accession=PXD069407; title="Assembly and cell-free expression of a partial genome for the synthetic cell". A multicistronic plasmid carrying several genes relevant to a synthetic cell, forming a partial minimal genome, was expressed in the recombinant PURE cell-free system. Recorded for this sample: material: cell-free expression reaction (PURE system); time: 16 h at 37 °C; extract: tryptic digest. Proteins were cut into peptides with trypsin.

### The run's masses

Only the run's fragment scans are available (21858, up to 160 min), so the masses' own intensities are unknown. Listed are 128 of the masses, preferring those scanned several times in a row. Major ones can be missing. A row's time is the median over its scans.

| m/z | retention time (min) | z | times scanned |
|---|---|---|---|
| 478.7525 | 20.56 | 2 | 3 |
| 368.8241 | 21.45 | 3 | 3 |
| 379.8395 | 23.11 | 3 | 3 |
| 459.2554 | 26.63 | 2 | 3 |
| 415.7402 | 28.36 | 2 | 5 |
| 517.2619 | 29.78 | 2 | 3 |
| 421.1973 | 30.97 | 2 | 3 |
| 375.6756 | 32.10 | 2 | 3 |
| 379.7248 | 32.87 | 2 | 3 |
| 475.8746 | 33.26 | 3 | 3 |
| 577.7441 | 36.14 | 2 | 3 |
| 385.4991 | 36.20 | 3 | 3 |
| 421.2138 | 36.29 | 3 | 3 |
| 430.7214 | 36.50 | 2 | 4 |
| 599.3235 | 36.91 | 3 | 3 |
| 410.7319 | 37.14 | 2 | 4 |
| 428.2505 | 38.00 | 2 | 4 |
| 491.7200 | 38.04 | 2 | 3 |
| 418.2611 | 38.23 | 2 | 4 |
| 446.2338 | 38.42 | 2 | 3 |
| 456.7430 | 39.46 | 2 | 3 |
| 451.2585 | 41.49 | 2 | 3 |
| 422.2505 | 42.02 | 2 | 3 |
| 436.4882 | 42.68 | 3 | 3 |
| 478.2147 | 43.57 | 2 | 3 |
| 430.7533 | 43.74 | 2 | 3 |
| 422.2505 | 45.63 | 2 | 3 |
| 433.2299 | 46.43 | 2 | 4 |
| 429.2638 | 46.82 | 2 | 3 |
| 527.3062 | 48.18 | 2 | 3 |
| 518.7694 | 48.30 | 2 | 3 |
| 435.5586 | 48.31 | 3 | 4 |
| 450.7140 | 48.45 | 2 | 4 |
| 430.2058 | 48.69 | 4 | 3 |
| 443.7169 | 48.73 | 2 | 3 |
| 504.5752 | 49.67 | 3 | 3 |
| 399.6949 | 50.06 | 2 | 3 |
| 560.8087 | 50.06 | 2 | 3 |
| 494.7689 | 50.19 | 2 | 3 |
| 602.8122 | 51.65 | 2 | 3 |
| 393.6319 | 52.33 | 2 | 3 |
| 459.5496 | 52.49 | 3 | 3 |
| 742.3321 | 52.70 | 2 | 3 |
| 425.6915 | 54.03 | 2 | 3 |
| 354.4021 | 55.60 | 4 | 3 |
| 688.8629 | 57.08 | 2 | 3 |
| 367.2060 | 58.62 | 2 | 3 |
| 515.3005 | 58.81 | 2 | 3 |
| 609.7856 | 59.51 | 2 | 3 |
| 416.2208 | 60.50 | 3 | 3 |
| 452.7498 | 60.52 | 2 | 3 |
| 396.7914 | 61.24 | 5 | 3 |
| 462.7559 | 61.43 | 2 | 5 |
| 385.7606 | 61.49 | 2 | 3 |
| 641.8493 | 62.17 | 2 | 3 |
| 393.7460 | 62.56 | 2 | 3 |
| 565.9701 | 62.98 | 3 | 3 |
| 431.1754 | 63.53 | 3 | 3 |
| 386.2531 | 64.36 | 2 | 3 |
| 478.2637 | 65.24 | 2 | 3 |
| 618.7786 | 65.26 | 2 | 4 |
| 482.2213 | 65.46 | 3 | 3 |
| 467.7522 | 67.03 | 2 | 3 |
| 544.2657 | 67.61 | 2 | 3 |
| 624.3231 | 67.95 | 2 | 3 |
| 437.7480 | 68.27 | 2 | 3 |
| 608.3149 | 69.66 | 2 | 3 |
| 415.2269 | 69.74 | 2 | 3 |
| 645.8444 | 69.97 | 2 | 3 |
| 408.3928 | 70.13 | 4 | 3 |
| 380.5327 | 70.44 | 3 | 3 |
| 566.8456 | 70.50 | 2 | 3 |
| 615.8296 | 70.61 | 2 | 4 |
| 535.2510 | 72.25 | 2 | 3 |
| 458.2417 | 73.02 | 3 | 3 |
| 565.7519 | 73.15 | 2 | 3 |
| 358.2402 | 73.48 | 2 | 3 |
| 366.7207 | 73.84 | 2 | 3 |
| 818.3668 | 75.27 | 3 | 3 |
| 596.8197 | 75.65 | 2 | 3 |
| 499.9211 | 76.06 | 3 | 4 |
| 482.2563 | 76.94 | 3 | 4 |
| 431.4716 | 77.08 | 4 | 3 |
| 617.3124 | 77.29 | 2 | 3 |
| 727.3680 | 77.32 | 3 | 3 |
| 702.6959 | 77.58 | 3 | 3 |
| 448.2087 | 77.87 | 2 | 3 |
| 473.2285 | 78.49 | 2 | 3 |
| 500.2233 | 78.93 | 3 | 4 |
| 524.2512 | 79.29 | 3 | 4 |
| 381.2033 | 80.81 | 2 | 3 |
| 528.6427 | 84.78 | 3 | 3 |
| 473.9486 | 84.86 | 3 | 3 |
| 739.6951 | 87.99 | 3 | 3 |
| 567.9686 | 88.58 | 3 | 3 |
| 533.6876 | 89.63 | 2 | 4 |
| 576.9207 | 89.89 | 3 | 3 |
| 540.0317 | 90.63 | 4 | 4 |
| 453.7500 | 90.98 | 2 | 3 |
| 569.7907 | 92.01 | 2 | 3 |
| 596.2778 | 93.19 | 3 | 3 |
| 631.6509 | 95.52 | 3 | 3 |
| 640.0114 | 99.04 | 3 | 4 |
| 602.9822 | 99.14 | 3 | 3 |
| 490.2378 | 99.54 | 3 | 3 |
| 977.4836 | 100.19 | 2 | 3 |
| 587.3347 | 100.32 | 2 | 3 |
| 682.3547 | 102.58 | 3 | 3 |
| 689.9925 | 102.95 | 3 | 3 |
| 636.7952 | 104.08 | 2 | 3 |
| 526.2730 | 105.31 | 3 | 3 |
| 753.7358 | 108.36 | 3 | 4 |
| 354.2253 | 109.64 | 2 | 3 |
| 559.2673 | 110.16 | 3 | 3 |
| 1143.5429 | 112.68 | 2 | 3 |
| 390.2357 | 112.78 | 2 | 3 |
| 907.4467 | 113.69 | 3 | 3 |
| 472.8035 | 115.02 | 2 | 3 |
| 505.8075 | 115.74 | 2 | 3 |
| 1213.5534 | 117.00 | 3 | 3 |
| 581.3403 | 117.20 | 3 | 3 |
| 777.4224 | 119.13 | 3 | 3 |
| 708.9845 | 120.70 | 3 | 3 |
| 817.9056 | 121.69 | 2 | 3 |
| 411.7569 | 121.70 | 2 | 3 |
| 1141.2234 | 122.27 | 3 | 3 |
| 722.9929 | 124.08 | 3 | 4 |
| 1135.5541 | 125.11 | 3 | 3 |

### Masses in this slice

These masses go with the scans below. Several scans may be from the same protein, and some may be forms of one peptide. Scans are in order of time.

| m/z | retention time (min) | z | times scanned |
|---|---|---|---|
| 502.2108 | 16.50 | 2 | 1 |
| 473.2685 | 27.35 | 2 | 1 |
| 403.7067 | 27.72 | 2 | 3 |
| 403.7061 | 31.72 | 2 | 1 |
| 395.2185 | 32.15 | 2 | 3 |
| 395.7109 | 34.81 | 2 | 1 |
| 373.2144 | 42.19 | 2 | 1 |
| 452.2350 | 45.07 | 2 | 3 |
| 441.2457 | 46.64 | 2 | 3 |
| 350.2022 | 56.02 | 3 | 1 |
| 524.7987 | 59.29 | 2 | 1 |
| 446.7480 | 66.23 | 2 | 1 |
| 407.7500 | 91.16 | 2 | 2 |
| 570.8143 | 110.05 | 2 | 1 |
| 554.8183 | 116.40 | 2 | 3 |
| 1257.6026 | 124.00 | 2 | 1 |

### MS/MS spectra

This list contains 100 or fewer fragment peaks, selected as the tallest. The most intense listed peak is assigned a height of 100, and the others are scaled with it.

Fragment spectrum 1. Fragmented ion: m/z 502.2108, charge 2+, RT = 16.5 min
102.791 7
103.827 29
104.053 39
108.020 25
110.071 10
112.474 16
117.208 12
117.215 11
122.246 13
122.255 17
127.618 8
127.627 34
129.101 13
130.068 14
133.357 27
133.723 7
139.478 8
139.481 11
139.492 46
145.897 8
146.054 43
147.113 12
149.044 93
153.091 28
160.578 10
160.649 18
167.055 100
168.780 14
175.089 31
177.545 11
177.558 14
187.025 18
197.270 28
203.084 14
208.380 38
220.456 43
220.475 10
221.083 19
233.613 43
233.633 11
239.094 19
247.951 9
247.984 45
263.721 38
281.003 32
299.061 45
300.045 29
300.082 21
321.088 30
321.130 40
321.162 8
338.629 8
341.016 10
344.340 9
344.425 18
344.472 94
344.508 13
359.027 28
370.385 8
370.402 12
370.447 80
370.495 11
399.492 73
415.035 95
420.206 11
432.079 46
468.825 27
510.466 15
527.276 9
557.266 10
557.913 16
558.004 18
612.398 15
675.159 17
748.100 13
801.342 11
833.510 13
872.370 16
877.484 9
Peak labels: 147.11 y(1) +K; 420.21 y(4) +GTD; 557.27 y(5) +H; 801.34 y(7) +DE; 872.37 y(8) +A; 203.08 b(2) +MA; 129.10 y(1)-H2O; 175.09 a(2); 104.05 imm. M; 110.07 imm. H
Leading candidate: MADEHGTDK - probable

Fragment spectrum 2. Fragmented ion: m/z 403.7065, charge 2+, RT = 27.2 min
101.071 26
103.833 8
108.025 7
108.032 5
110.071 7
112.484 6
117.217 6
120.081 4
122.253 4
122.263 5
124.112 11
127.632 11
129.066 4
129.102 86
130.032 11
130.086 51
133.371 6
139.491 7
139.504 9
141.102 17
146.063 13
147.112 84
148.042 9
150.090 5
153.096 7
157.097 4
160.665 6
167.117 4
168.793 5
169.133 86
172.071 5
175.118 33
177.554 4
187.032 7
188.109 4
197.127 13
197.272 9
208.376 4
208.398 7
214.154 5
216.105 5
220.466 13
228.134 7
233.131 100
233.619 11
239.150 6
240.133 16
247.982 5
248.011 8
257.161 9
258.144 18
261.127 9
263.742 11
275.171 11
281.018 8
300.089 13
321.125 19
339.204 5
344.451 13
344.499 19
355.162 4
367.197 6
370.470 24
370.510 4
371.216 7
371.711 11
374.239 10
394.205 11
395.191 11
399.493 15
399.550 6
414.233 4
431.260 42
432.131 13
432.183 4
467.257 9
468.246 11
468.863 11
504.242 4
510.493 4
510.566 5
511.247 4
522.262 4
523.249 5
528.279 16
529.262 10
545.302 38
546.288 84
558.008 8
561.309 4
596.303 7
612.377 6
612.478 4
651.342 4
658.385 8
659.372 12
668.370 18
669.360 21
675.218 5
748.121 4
Peak labels: 147.11 y(1) +K; 275.17 y(2) +Q; 374.24 y(3) +V; 431.26 y(4) +G; 546.29 y(5) +N[Deamidated]; 659.37 y(6) +L; 261.13 b(2) +M[Oxidation]L; 129.10 y(1)-H2O; 130.09 y(1)-NH3; 257.16 y(2)-H2O; 258.14 y(2)-NH3; 414.23 y(4)-NH3; 529.26 y(5)-NH3; 197.13 b(2)-CH4SO; 468.25 b(5)-CH4SO; 596.30 b(6)-CH4SO; 233.13 a(2); 371.71 p-CH4SO²⁺; 395.19 p-NH3²⁺; 101.07 imm. Q
Leading candidate: M[Oxidation]LN[Deamidated]GVQK - confident

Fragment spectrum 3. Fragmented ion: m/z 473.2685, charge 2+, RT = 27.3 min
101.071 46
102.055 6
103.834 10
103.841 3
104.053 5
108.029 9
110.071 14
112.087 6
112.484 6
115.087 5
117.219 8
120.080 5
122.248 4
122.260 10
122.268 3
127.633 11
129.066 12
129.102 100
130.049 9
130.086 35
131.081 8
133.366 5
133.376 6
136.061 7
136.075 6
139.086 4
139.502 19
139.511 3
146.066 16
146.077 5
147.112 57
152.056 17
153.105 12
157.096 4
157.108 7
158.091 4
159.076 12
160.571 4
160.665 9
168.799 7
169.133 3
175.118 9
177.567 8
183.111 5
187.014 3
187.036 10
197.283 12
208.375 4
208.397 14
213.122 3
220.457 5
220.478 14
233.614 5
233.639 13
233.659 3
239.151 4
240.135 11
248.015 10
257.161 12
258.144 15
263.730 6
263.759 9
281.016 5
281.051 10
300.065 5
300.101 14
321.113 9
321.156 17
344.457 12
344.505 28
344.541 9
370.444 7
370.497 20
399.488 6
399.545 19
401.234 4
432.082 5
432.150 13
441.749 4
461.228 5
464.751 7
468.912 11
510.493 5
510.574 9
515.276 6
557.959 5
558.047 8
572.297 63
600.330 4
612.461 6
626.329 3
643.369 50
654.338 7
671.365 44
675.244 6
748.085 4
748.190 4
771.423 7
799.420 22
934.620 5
Peak labels: 147.11 y(1) +K; 401.23 b(3) +RML; 515.28 b(4) +N; 258.14 b(4)²⁺; 572.30 b(5) +G; 671.37 b(6) +V; 799.42 b(7) +Q; 129.10 y(1)-H2O; 130.09 y(1)-NH3; 257.16 y(2)-H2O; 654.34 b(6)-NH3; 643.37 a(6); 464.75 p-NH3²⁺; 101.07 imm. Q; 104.05 imm. M; 112.09 imm. R-NH3
Leading candidate: RMLNGVQK - probable

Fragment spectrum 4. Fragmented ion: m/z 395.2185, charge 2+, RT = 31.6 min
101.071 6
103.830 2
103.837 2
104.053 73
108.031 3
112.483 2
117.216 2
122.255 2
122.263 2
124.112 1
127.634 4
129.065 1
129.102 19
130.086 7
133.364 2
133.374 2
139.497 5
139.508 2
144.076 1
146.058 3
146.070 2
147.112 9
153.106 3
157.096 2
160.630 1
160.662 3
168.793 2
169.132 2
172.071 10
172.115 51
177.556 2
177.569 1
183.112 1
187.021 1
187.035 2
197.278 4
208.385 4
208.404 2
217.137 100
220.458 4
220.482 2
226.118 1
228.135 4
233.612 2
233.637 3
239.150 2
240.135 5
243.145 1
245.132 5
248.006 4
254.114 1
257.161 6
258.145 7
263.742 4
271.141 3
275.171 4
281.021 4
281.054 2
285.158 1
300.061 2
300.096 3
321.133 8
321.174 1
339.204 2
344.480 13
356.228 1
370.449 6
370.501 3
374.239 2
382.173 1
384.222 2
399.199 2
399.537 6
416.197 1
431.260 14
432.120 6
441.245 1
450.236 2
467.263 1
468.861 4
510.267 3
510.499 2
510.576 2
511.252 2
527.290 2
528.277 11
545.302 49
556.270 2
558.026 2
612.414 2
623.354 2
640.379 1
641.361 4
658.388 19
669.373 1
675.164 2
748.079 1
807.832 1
Against scan 3, the neutral mass is about 156.10 Da lighter. The peaks in common include that scan's y(1). Moved by the same mass: scan 3's b(3) to 245.13 (b(2) here), b(5) to 416.20 (b(4) here).
Peak labels: 147.11 y(1) +K; 275.17 y(2) +Q; 374.24 y(3) +V; 431.26 y(4) +G; 545.30 y(5) +N; 658.39 y(6) +L; 245.13 b(2) +ML; 416.20 b(4) +NG; 129.10 y(1)-H2O; 130.09 y(1)-NH3; 257.16 y(2)-H2O; 258.15 y(2)-NH3; 356.23 y(3)-H2O; 528.28 y(5)-NH3; 641.36 y(6)-NH3; 217.14 a(2); 144.08 int NG-CO; 157.10 int GV; 172.07 int NG; 228.14 int LN; 271.14 int NGV; 384.22 int LNGV; 399.20 int NGVQ; 101.07 imm. Q; 104.05 imm. M
Leading candidate: MLNGVQK - confident

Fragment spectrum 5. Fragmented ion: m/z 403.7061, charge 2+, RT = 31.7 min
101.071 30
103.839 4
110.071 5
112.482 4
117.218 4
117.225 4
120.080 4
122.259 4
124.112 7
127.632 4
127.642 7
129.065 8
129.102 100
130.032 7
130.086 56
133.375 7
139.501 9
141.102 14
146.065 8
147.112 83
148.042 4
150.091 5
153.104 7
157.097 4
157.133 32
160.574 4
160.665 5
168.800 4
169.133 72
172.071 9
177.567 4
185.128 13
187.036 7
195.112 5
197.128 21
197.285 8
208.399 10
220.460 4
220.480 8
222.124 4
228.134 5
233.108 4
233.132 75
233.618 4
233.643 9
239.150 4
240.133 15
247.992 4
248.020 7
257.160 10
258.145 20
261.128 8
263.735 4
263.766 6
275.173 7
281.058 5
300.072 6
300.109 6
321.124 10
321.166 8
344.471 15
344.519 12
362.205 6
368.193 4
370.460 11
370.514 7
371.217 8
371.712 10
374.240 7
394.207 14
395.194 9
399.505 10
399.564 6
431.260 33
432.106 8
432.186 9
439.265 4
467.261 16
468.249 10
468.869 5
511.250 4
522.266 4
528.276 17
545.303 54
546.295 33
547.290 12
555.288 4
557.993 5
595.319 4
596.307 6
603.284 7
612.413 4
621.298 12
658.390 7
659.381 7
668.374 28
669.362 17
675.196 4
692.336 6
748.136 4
Same precursor as scan 2, but 4 min later. The peaks in common include scan 2's b(2), y(1), y(2), y(3), y(4), y(5) and y(6).
Peak labels: 147.11 y(1) +K; 275.17 y(2) +Q; 374.24 y(3) +V; 431.26 y(4) +G; 546.30 y(5) +N[Deamidated]; 659.38 y(6) +L; 261.13 b(2) +M[Oxidation]L; 129.10 y(1)-H2O; 130.09 y(1)-NH3; 257.16 y(2)-H2O; 258.15 y(2)-NH3; 197.13 b(2)-CH4SO; 468.25 b(5)-CH4SO; 596.31 b(6)-CH4SO; 233.13 a(2); 371.71 p-CH4SO²⁺; 395.19 p-NH3²⁺; 101.07 imm. Q
Leading candidate: M[Oxidation]LN[Deamidated]GVQK - confident

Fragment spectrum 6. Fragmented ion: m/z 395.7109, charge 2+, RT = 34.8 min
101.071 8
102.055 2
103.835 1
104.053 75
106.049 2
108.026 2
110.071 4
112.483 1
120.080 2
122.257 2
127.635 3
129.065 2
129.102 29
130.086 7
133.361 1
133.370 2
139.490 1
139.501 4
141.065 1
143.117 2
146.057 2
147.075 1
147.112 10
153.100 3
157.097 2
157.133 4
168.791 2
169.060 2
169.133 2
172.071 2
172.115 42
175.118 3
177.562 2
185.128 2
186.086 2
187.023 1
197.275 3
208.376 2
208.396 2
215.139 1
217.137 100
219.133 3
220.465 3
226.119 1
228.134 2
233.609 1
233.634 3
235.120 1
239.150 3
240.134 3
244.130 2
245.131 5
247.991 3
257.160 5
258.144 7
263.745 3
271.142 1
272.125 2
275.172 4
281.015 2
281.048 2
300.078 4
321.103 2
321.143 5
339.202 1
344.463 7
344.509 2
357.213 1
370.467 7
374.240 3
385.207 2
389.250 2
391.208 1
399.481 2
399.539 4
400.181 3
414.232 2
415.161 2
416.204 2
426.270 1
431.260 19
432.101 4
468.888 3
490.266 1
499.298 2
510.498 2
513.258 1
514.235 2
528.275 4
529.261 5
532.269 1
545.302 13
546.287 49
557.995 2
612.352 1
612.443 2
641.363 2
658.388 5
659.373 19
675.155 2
Compared with scan 4, this peptide measures about 0.98 Da heavier. The peaks in common include scan 4's b(2), y(1), y(2), y(3) and y(4). Moved by the same mass: scan 4's y(5) to 546.29, y(6) to 659.37.
Peak labels: 147.11 y(1) +K; 275.17 y(2) +Q; 374.24 y(3) +V; 431.26 y(4) +G; 546.29 y(5) +N[Deamidated]; 659.37 y(6) +L; 245.13 b(2) +ML; 129.10 y(1)-H2O; 130.09 y(1)-NH3; 257.16 y(2)-H2O; 258.14 y(2)-NH3; 357.21 y(3)-NH3; 414.23 y(4)-NH3; 529.26 y(5)-NH3; 217.14 a(2); 157.10 int GV; 228.13 int VQ; 272.13 int N[Deamidated]GV; 385.21 int LN[Deamidated]GV; 400.18 int N[Deamidated]GVQ; 101.07 imm. Q; 104.05 imm. M
Leading candidate: MLN[Deamidated]GVQK - confident

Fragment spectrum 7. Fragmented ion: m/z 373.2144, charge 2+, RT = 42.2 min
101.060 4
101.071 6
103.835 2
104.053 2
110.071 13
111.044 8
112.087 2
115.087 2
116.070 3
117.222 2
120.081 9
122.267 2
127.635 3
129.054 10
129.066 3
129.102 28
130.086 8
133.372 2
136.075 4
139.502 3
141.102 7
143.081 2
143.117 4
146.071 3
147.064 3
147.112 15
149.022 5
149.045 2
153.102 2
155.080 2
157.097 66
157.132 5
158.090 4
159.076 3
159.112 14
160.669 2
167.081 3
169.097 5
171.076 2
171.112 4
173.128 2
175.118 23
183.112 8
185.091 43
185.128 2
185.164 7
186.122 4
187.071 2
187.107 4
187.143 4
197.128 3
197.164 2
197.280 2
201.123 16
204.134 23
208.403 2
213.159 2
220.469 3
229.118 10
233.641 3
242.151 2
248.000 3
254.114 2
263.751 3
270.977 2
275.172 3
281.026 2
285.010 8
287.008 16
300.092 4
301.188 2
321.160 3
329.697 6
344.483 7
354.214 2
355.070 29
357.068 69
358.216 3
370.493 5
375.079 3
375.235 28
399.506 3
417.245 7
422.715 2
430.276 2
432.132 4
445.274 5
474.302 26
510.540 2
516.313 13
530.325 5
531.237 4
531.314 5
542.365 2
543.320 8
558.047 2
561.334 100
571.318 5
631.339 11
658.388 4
Peak labels: 175.12 y(1) +R; 375.24 y(3) +SL; 474.30 y(4) +V; 561.33 y(5) +S; 658.39 y(6) +P; 329.70 y(6)²⁺; 185.09 b(2) +SP; 158.09 y(1)-NH3; 543.32 y(5)-H2O; 167.08 b(2)-H2O; 254.11 b(3)-H2O; 157.10 a(2); 112.09 imm. R-NH3
Leading candidate: SPSVSLR - probable

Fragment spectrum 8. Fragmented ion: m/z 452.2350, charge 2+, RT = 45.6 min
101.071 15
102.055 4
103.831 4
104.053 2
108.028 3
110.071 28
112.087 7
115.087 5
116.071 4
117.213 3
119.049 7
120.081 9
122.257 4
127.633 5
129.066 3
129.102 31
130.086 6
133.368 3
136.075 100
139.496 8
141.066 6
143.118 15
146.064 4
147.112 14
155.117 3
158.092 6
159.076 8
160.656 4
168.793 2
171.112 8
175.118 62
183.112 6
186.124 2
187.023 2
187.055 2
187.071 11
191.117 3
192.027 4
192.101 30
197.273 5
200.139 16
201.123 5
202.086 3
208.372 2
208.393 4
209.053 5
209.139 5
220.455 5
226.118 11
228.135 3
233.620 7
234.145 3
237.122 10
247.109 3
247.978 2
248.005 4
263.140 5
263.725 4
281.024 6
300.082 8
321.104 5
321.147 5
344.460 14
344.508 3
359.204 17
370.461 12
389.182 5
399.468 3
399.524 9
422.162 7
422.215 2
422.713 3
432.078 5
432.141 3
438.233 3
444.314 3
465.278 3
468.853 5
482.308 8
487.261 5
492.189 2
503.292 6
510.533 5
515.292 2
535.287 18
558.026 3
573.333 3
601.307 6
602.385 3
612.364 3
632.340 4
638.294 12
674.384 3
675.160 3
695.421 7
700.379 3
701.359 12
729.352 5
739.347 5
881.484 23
Peak labels: no assignments
Leading candidate: no peptide assigned

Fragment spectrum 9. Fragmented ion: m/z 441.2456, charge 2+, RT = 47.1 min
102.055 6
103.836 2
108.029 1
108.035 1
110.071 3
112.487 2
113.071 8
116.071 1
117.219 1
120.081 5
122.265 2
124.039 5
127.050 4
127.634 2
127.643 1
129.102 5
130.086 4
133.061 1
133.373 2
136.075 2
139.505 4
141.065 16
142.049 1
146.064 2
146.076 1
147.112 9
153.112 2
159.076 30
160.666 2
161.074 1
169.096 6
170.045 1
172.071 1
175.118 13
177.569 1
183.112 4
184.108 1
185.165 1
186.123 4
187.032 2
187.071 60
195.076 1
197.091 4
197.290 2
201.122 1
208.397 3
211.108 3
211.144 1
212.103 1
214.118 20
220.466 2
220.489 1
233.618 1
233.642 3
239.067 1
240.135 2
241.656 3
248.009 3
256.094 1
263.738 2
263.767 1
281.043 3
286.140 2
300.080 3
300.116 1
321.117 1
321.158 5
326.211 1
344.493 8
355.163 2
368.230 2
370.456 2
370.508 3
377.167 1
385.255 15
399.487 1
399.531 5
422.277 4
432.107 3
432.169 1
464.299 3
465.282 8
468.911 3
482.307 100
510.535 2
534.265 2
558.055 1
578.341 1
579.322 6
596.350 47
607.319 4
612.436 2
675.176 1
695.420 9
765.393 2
Peak labels: 175.12 y(1) +R; 385.26 y(3) +PL; 482.31 y(4) +P; 241.66 y(4)²⁺; 596.35 y(5) +N; 695.42 y(6) +V; 187.07 b(2) +GE; 286.14 b(3) +V; 368.23 y(3)-NH3; 464.30 y(4)-H2O; 465.28 y(4)-NH3; 579.32 y(5)-NH3; 159.08 a(2); 184.11 int NP-CO; 186.12 int VN-CO; 211.14 int PL; 212.10 int NP; 214.12 int VN; 102.06 imm. E
Leading candidate: GEVNPPLR - confident

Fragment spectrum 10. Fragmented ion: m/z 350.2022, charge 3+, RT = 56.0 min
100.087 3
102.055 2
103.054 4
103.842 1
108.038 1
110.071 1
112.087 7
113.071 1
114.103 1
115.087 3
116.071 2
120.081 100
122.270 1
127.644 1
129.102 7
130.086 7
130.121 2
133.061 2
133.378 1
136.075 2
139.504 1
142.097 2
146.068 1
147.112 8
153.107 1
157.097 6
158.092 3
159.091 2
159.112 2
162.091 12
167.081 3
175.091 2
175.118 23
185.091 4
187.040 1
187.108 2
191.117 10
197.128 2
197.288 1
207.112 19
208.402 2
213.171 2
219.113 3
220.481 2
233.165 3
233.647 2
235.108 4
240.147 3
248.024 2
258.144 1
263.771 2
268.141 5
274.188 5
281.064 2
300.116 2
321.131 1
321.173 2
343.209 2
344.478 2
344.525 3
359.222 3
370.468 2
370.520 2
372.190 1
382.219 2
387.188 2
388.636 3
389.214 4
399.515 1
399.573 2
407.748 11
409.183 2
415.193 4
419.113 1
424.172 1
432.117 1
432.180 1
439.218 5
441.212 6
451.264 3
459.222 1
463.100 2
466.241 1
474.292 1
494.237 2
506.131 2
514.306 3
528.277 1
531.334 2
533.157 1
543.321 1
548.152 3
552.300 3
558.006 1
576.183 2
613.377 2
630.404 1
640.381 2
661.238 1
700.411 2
Peak labels: 175.12 y(1) +R; 531.33 y(4) +SLR; 630.40 y(5) +V; 359.22 y(6)²⁺ +S; 407.75 y(7)²⁺ +P; 451.26 y(8)²⁺ +S; 235.11 b(2) +FS; 158.09 y(1)-NH3; 514.31 y(4)-NH3; 613.38 y(5)-NH3; 700.41 y(6)-NH3; 207.11 a(2); 344.53 p-NH3³⁺; 157.10 int SP-CO; 159.11 int SV-CO; 167.08 int SP-H2O; 185.09 int SP; 187.11 int SV; 640.38 int PSVSLR; 112.09 imm. R-NH3; 120.08 imm. F
Leading candidate: FSPSVSLRR - confident

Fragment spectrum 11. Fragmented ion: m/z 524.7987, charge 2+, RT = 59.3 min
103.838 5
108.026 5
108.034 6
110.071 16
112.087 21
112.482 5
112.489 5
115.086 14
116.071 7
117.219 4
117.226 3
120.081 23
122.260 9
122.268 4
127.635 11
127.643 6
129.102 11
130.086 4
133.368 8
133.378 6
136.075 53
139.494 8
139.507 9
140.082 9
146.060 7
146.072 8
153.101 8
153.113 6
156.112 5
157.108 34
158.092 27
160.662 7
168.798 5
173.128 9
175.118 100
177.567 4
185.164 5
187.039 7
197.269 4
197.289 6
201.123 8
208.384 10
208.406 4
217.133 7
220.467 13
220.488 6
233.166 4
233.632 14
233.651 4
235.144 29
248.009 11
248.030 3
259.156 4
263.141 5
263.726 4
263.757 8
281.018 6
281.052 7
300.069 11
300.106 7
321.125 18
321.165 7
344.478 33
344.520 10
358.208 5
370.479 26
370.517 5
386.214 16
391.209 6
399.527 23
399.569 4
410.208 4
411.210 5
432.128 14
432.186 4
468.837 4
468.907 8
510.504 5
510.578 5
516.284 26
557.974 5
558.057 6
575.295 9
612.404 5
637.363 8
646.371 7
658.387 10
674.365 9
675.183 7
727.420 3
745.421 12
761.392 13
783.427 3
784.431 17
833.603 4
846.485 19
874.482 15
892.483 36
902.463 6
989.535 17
Peak labels: 175.12 y(1) +R; 658.39 y(6); 745.42 y(7) +S; 892.48 y(8) +F; 391.21 b(3) +RFS; 575.30 b(5) +PS; 674.37 b(6) +V; 761.39 b(7) +S; 874.48 b(8) +L; 157.11 y(1)-H2O; 158.09 y(1)-NH3; 358.21 y(3)-NH3; 727.42 y(7)-H2O; 646.37 a(6); 846.49 a(8); 516.28 p-NH3²⁺; 112.09 imm. R-NH3; 120.08 imm. F
Leading candidate: RFSPSVSLR - confident

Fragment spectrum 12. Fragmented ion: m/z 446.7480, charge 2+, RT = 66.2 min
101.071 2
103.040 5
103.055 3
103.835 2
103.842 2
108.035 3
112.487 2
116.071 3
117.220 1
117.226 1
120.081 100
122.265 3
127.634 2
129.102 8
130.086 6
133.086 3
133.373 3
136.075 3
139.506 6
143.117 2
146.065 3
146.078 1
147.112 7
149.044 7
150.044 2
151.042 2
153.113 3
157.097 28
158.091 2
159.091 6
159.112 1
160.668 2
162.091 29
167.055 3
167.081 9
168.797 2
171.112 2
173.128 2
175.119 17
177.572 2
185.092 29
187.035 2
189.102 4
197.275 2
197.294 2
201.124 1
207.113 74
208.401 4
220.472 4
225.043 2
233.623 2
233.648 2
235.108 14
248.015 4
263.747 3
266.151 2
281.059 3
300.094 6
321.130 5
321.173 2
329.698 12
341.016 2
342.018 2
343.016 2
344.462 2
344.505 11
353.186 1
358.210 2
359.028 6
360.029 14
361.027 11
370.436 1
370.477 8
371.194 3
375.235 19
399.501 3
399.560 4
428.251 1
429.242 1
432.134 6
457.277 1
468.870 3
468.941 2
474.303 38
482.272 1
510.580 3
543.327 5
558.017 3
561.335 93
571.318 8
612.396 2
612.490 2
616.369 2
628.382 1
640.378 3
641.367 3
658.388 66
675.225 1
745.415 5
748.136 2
Against scan 7, this peptide measures about 147.07 Da heavier. The peaks in common include that scan's y(1), y(3), y(4), y(5), y(6) and y(6)²⁺.
Peak labels: 175.12 y(1) +R; 375.24 y(3) +SL; 474.30 y(4) +V; 561.34 y(5) +S; 658.39 y(6) +P; 329.70 y(6)²⁺; 745.42 y(7) +S; 235.11 b(2) +FS; 158.09 y(1)-NH3; 358.21 y(3)-NH3; 457.28 y(4)-NH3; 543.33 y(5)-H2O; 640.38 y(6)-H2O; 641.37 y(6)-NH3; 207.11 a(2); 157.10 int SP-CO; 167.08 int SP-H2O; 173.13 int SL-CO; 185.09 int SP; 201.12 int SL; 371.19 int SPSV; 120.08 imm. F
Leading candidate: FSPSVSLR - confident

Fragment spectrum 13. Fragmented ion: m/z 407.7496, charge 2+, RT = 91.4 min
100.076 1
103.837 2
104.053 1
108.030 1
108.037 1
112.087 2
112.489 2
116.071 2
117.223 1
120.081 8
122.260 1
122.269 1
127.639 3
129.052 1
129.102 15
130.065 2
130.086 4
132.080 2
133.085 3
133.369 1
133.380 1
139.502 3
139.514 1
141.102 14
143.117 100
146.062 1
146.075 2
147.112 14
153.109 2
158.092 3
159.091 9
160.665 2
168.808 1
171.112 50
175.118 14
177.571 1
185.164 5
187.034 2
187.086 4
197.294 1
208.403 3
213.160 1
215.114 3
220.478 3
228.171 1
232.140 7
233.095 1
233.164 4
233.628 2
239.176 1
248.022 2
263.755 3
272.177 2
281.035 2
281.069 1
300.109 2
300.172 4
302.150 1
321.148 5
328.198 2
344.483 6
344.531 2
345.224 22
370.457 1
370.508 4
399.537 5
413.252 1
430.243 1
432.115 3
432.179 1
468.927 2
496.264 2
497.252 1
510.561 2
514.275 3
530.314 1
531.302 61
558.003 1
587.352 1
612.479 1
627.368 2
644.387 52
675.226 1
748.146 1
Peak labels: 175.12 y(1) +R; 232.14 y(2) +G; 345.22 y(3) +L; 531.30 y(4) +W; 644.39 y(5) +L; 171.11 b(2) +AV; 158.09 y(1)-NH3; 215.11 y(2)-NH3; 328.20 y(3)-NH3; 514.28 y(4)-NH3; 143.12 a(2); 185.16 int VL-CO; 213.16 int VL; 272.18 int LW-CO; 300.17 int LW; 413.25 int LWL; 112.09 imm. R-NH3; 159.09 imm. W
Leading candidate: AVLWLGR - confident

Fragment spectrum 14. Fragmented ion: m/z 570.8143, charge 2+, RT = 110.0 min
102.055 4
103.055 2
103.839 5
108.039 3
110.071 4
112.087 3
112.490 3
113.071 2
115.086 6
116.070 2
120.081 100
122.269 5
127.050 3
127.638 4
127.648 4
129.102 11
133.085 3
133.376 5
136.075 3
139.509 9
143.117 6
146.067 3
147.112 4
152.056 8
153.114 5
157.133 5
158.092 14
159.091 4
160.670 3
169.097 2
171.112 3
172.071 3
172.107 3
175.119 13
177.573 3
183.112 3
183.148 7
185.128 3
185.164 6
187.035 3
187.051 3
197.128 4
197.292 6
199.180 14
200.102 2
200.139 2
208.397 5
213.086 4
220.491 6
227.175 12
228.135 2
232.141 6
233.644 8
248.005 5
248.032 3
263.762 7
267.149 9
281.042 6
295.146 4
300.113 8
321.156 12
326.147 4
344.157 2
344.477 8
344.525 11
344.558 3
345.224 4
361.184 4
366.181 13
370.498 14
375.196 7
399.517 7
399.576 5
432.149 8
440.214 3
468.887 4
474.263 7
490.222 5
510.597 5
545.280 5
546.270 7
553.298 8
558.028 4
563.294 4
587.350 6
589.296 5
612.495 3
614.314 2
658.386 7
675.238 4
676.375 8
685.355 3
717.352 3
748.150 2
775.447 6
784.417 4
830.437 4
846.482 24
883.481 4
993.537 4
Relative to scan 13, this peptide measures about 326.13 Da heavier. Shared peaks include scan 13's y(1), y(2) and y(3).
Peak labels: 175.12 y(1) +R; 232.14 y(2) +G; 345.22 y(3) +L; 563.29 y(4) +W[Dioxidation]; 676.38 y(5) +L; 775.45 y(6) +V; 846.48 y(7) +A; 295.15 b(2) +FF; 366.18 b(3) +A; 158.09 y(1)-NH3; 545.28 y(4)-H2O; 546.27 y(4)-NH3; 267.15 a(2); 112.09 imm. R-NH3; 120.08 imm. F; 159.09 imm. W
Leading candidate: FFAVLW[Dioxidation]LGR - probable

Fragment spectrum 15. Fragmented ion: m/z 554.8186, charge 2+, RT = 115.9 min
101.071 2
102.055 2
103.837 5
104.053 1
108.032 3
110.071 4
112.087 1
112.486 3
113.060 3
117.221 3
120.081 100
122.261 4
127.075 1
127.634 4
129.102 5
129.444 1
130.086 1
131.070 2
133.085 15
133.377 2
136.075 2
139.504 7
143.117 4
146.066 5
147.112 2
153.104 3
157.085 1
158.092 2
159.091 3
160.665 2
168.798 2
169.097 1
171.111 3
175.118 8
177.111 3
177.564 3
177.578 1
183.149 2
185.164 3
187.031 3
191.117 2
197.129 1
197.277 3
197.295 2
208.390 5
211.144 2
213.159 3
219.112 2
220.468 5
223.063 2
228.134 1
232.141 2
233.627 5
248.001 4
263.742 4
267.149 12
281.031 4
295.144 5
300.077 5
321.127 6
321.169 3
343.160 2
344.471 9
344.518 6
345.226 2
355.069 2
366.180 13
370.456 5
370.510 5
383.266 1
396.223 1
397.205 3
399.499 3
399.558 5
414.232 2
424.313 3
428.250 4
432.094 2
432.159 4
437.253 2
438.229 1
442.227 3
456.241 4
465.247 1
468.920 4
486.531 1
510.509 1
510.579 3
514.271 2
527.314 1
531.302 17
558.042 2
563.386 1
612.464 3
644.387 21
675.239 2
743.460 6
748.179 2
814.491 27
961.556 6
Against scan 14, this peptide measures about 31.99 Da lighter. Shared peaks include that scan's b(2), b(3), y(1), y(2) and y(3). Shifted by that mass: that scan's y(4) to 531.30, y(5) to 644.39, y(6) to 743.46, y(7) to 814.49.
Peak labels: 175.12 y(1) +R; 232.14 y(2) +G; 345.23 y(3) +L; 531.30 y(4) +W; 644.39 y(5) +L; 743.46 y(6) +V; 814.49 y(7) +A; 961.56 y(8) +F; 295.14 b(2) +FF; 366.18 b(3) +A; 465.25 b(4) +V; 158.09 y(1)-NH3; 514.27 y(4)-NH3; 267.15 a(2); 437.25 a(4); 143.12 int AV-CO; 171.11 int AV; 185.16 int VL-CO; 191.12 int FA-CO; 213.16 int VL; 219.11 int FA; 112.09 imm. R-NH3; 120.08 imm. F; 159.09 imm. W
Leading candidate: FFAVLWLGR - confident

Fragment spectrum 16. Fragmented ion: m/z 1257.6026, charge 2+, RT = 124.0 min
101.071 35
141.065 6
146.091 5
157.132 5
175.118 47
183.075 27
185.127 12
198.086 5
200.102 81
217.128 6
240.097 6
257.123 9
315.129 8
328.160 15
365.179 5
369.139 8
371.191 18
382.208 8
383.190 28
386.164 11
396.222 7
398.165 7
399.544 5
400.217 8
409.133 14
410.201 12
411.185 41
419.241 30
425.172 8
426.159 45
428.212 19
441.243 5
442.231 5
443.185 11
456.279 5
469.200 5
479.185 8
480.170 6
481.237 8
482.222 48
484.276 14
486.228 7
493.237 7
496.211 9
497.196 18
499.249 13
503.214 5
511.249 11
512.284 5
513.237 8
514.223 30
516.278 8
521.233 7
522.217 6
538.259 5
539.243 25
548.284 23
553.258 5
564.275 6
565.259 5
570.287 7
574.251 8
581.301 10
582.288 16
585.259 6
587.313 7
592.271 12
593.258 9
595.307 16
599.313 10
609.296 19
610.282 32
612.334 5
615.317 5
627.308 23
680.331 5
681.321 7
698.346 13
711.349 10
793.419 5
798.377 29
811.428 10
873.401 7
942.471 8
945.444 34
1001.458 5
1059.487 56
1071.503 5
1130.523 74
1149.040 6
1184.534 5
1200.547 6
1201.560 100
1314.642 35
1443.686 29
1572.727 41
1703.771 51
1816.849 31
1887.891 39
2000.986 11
Peak labels: 175.12 y(1) +R; 419.24 y(3) +MI; 548.28 y(4) +E; 711.35 y(5) +Y; 798.38 y(6) +S; 945.44 y(7) +F; 1059.49 y(8) +N; 1130.52 y(9) +A; 1201.56 y(10) +A; 1314.64 y(11) +I; 1443.69 y(12) +E; 1572.73 y(13) +E; 1703.77 y(14) +M; 1816.85 y(15) +L; 1887.89 y(16) +A; 2000.99 y(17) +I; 200.10 b(2) +AQ; 328.16 b(3) +Q; 443.19 b(4) +N[Deamidated]; 514.22 b(5) +A; 627.31 b(6) +I; 698.35 b(7) +A; 811.43 b(8) +L; 942.47 b(9) +M; 1071.50 b(10) +E; 1200.55 b(11) +E; 1184.53 y(10)-NH3; 1149.04 y(20)-H2O²⁺; 183.08 b(2)-NH3; 425.17 b(4)-H2O; 426.16 b(4)-NH3; 496.21 b(5)-H2O; 497.20 b(5)-NH3; 609.30 b(6)-H2O; 610.28 b(6)-NH3; 680.33 b(7)-H2O; 681.32 b(7)-NH3; 793.42 b(8)-H2O; 486.23 a(5); 599.31 a(6); 157.13 int AI-CO; 185.13 int AI; 257.12 int QQ; 315.13 int QN[Deamidated]A; 371.19 int N[Deamidated]AIA; 428.21 int QN[Deamidated]AI; 503.21 int LMEE; 101.07 imm. Q
Leading candidate: AQQN[Deamidated]AIALMEEIAANFSYEMIR - confident

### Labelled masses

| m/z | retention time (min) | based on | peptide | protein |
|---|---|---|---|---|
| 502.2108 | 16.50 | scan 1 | MADEHGTDK | plsB |
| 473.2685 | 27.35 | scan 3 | RMLNGVQK | plsB |
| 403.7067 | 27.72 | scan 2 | M[Oxidation]LN[Deamidated]GVQK | plsB |
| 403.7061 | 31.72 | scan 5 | M[Oxidation]LN[Deamidated]GVQK | plsB |
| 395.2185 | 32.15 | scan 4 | MLNGVQK | plsB |
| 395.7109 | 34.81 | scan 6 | MLN[Deamidated]GVQK | plsB |
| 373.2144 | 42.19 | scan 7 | SPSVSLR | plsB |
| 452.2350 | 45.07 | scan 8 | unknown | - |
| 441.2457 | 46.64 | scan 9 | GEVNPPLR | plsB |
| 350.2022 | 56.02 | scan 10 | FSPSVSLRR | plsB |
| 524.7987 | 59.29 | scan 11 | RFSPSVSLR | plsB |
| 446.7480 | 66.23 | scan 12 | FSPSVSLR | plsB |
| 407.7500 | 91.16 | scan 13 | AVLWLGR | plsB |
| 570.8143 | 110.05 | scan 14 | FFAVLW[Dioxidation]LGR | plsB |
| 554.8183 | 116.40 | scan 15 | FFAVLWLGR | plsB |
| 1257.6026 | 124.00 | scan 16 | AQQN[Deamidated]AIALMEEIAANFSYEMIR | plsB |

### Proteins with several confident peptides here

- Scans 1, 2, 3, 4, 5, 6, 7, 9, 10, 11, 12, 13, 14, 15 and 16: 11 peptides of Glycerol-3-phosphate acyltransferase (plsB, P0A7A7, Escherichia coli). These scans cover residues 138-161, 166-184 and 244-265 of its 807 residues.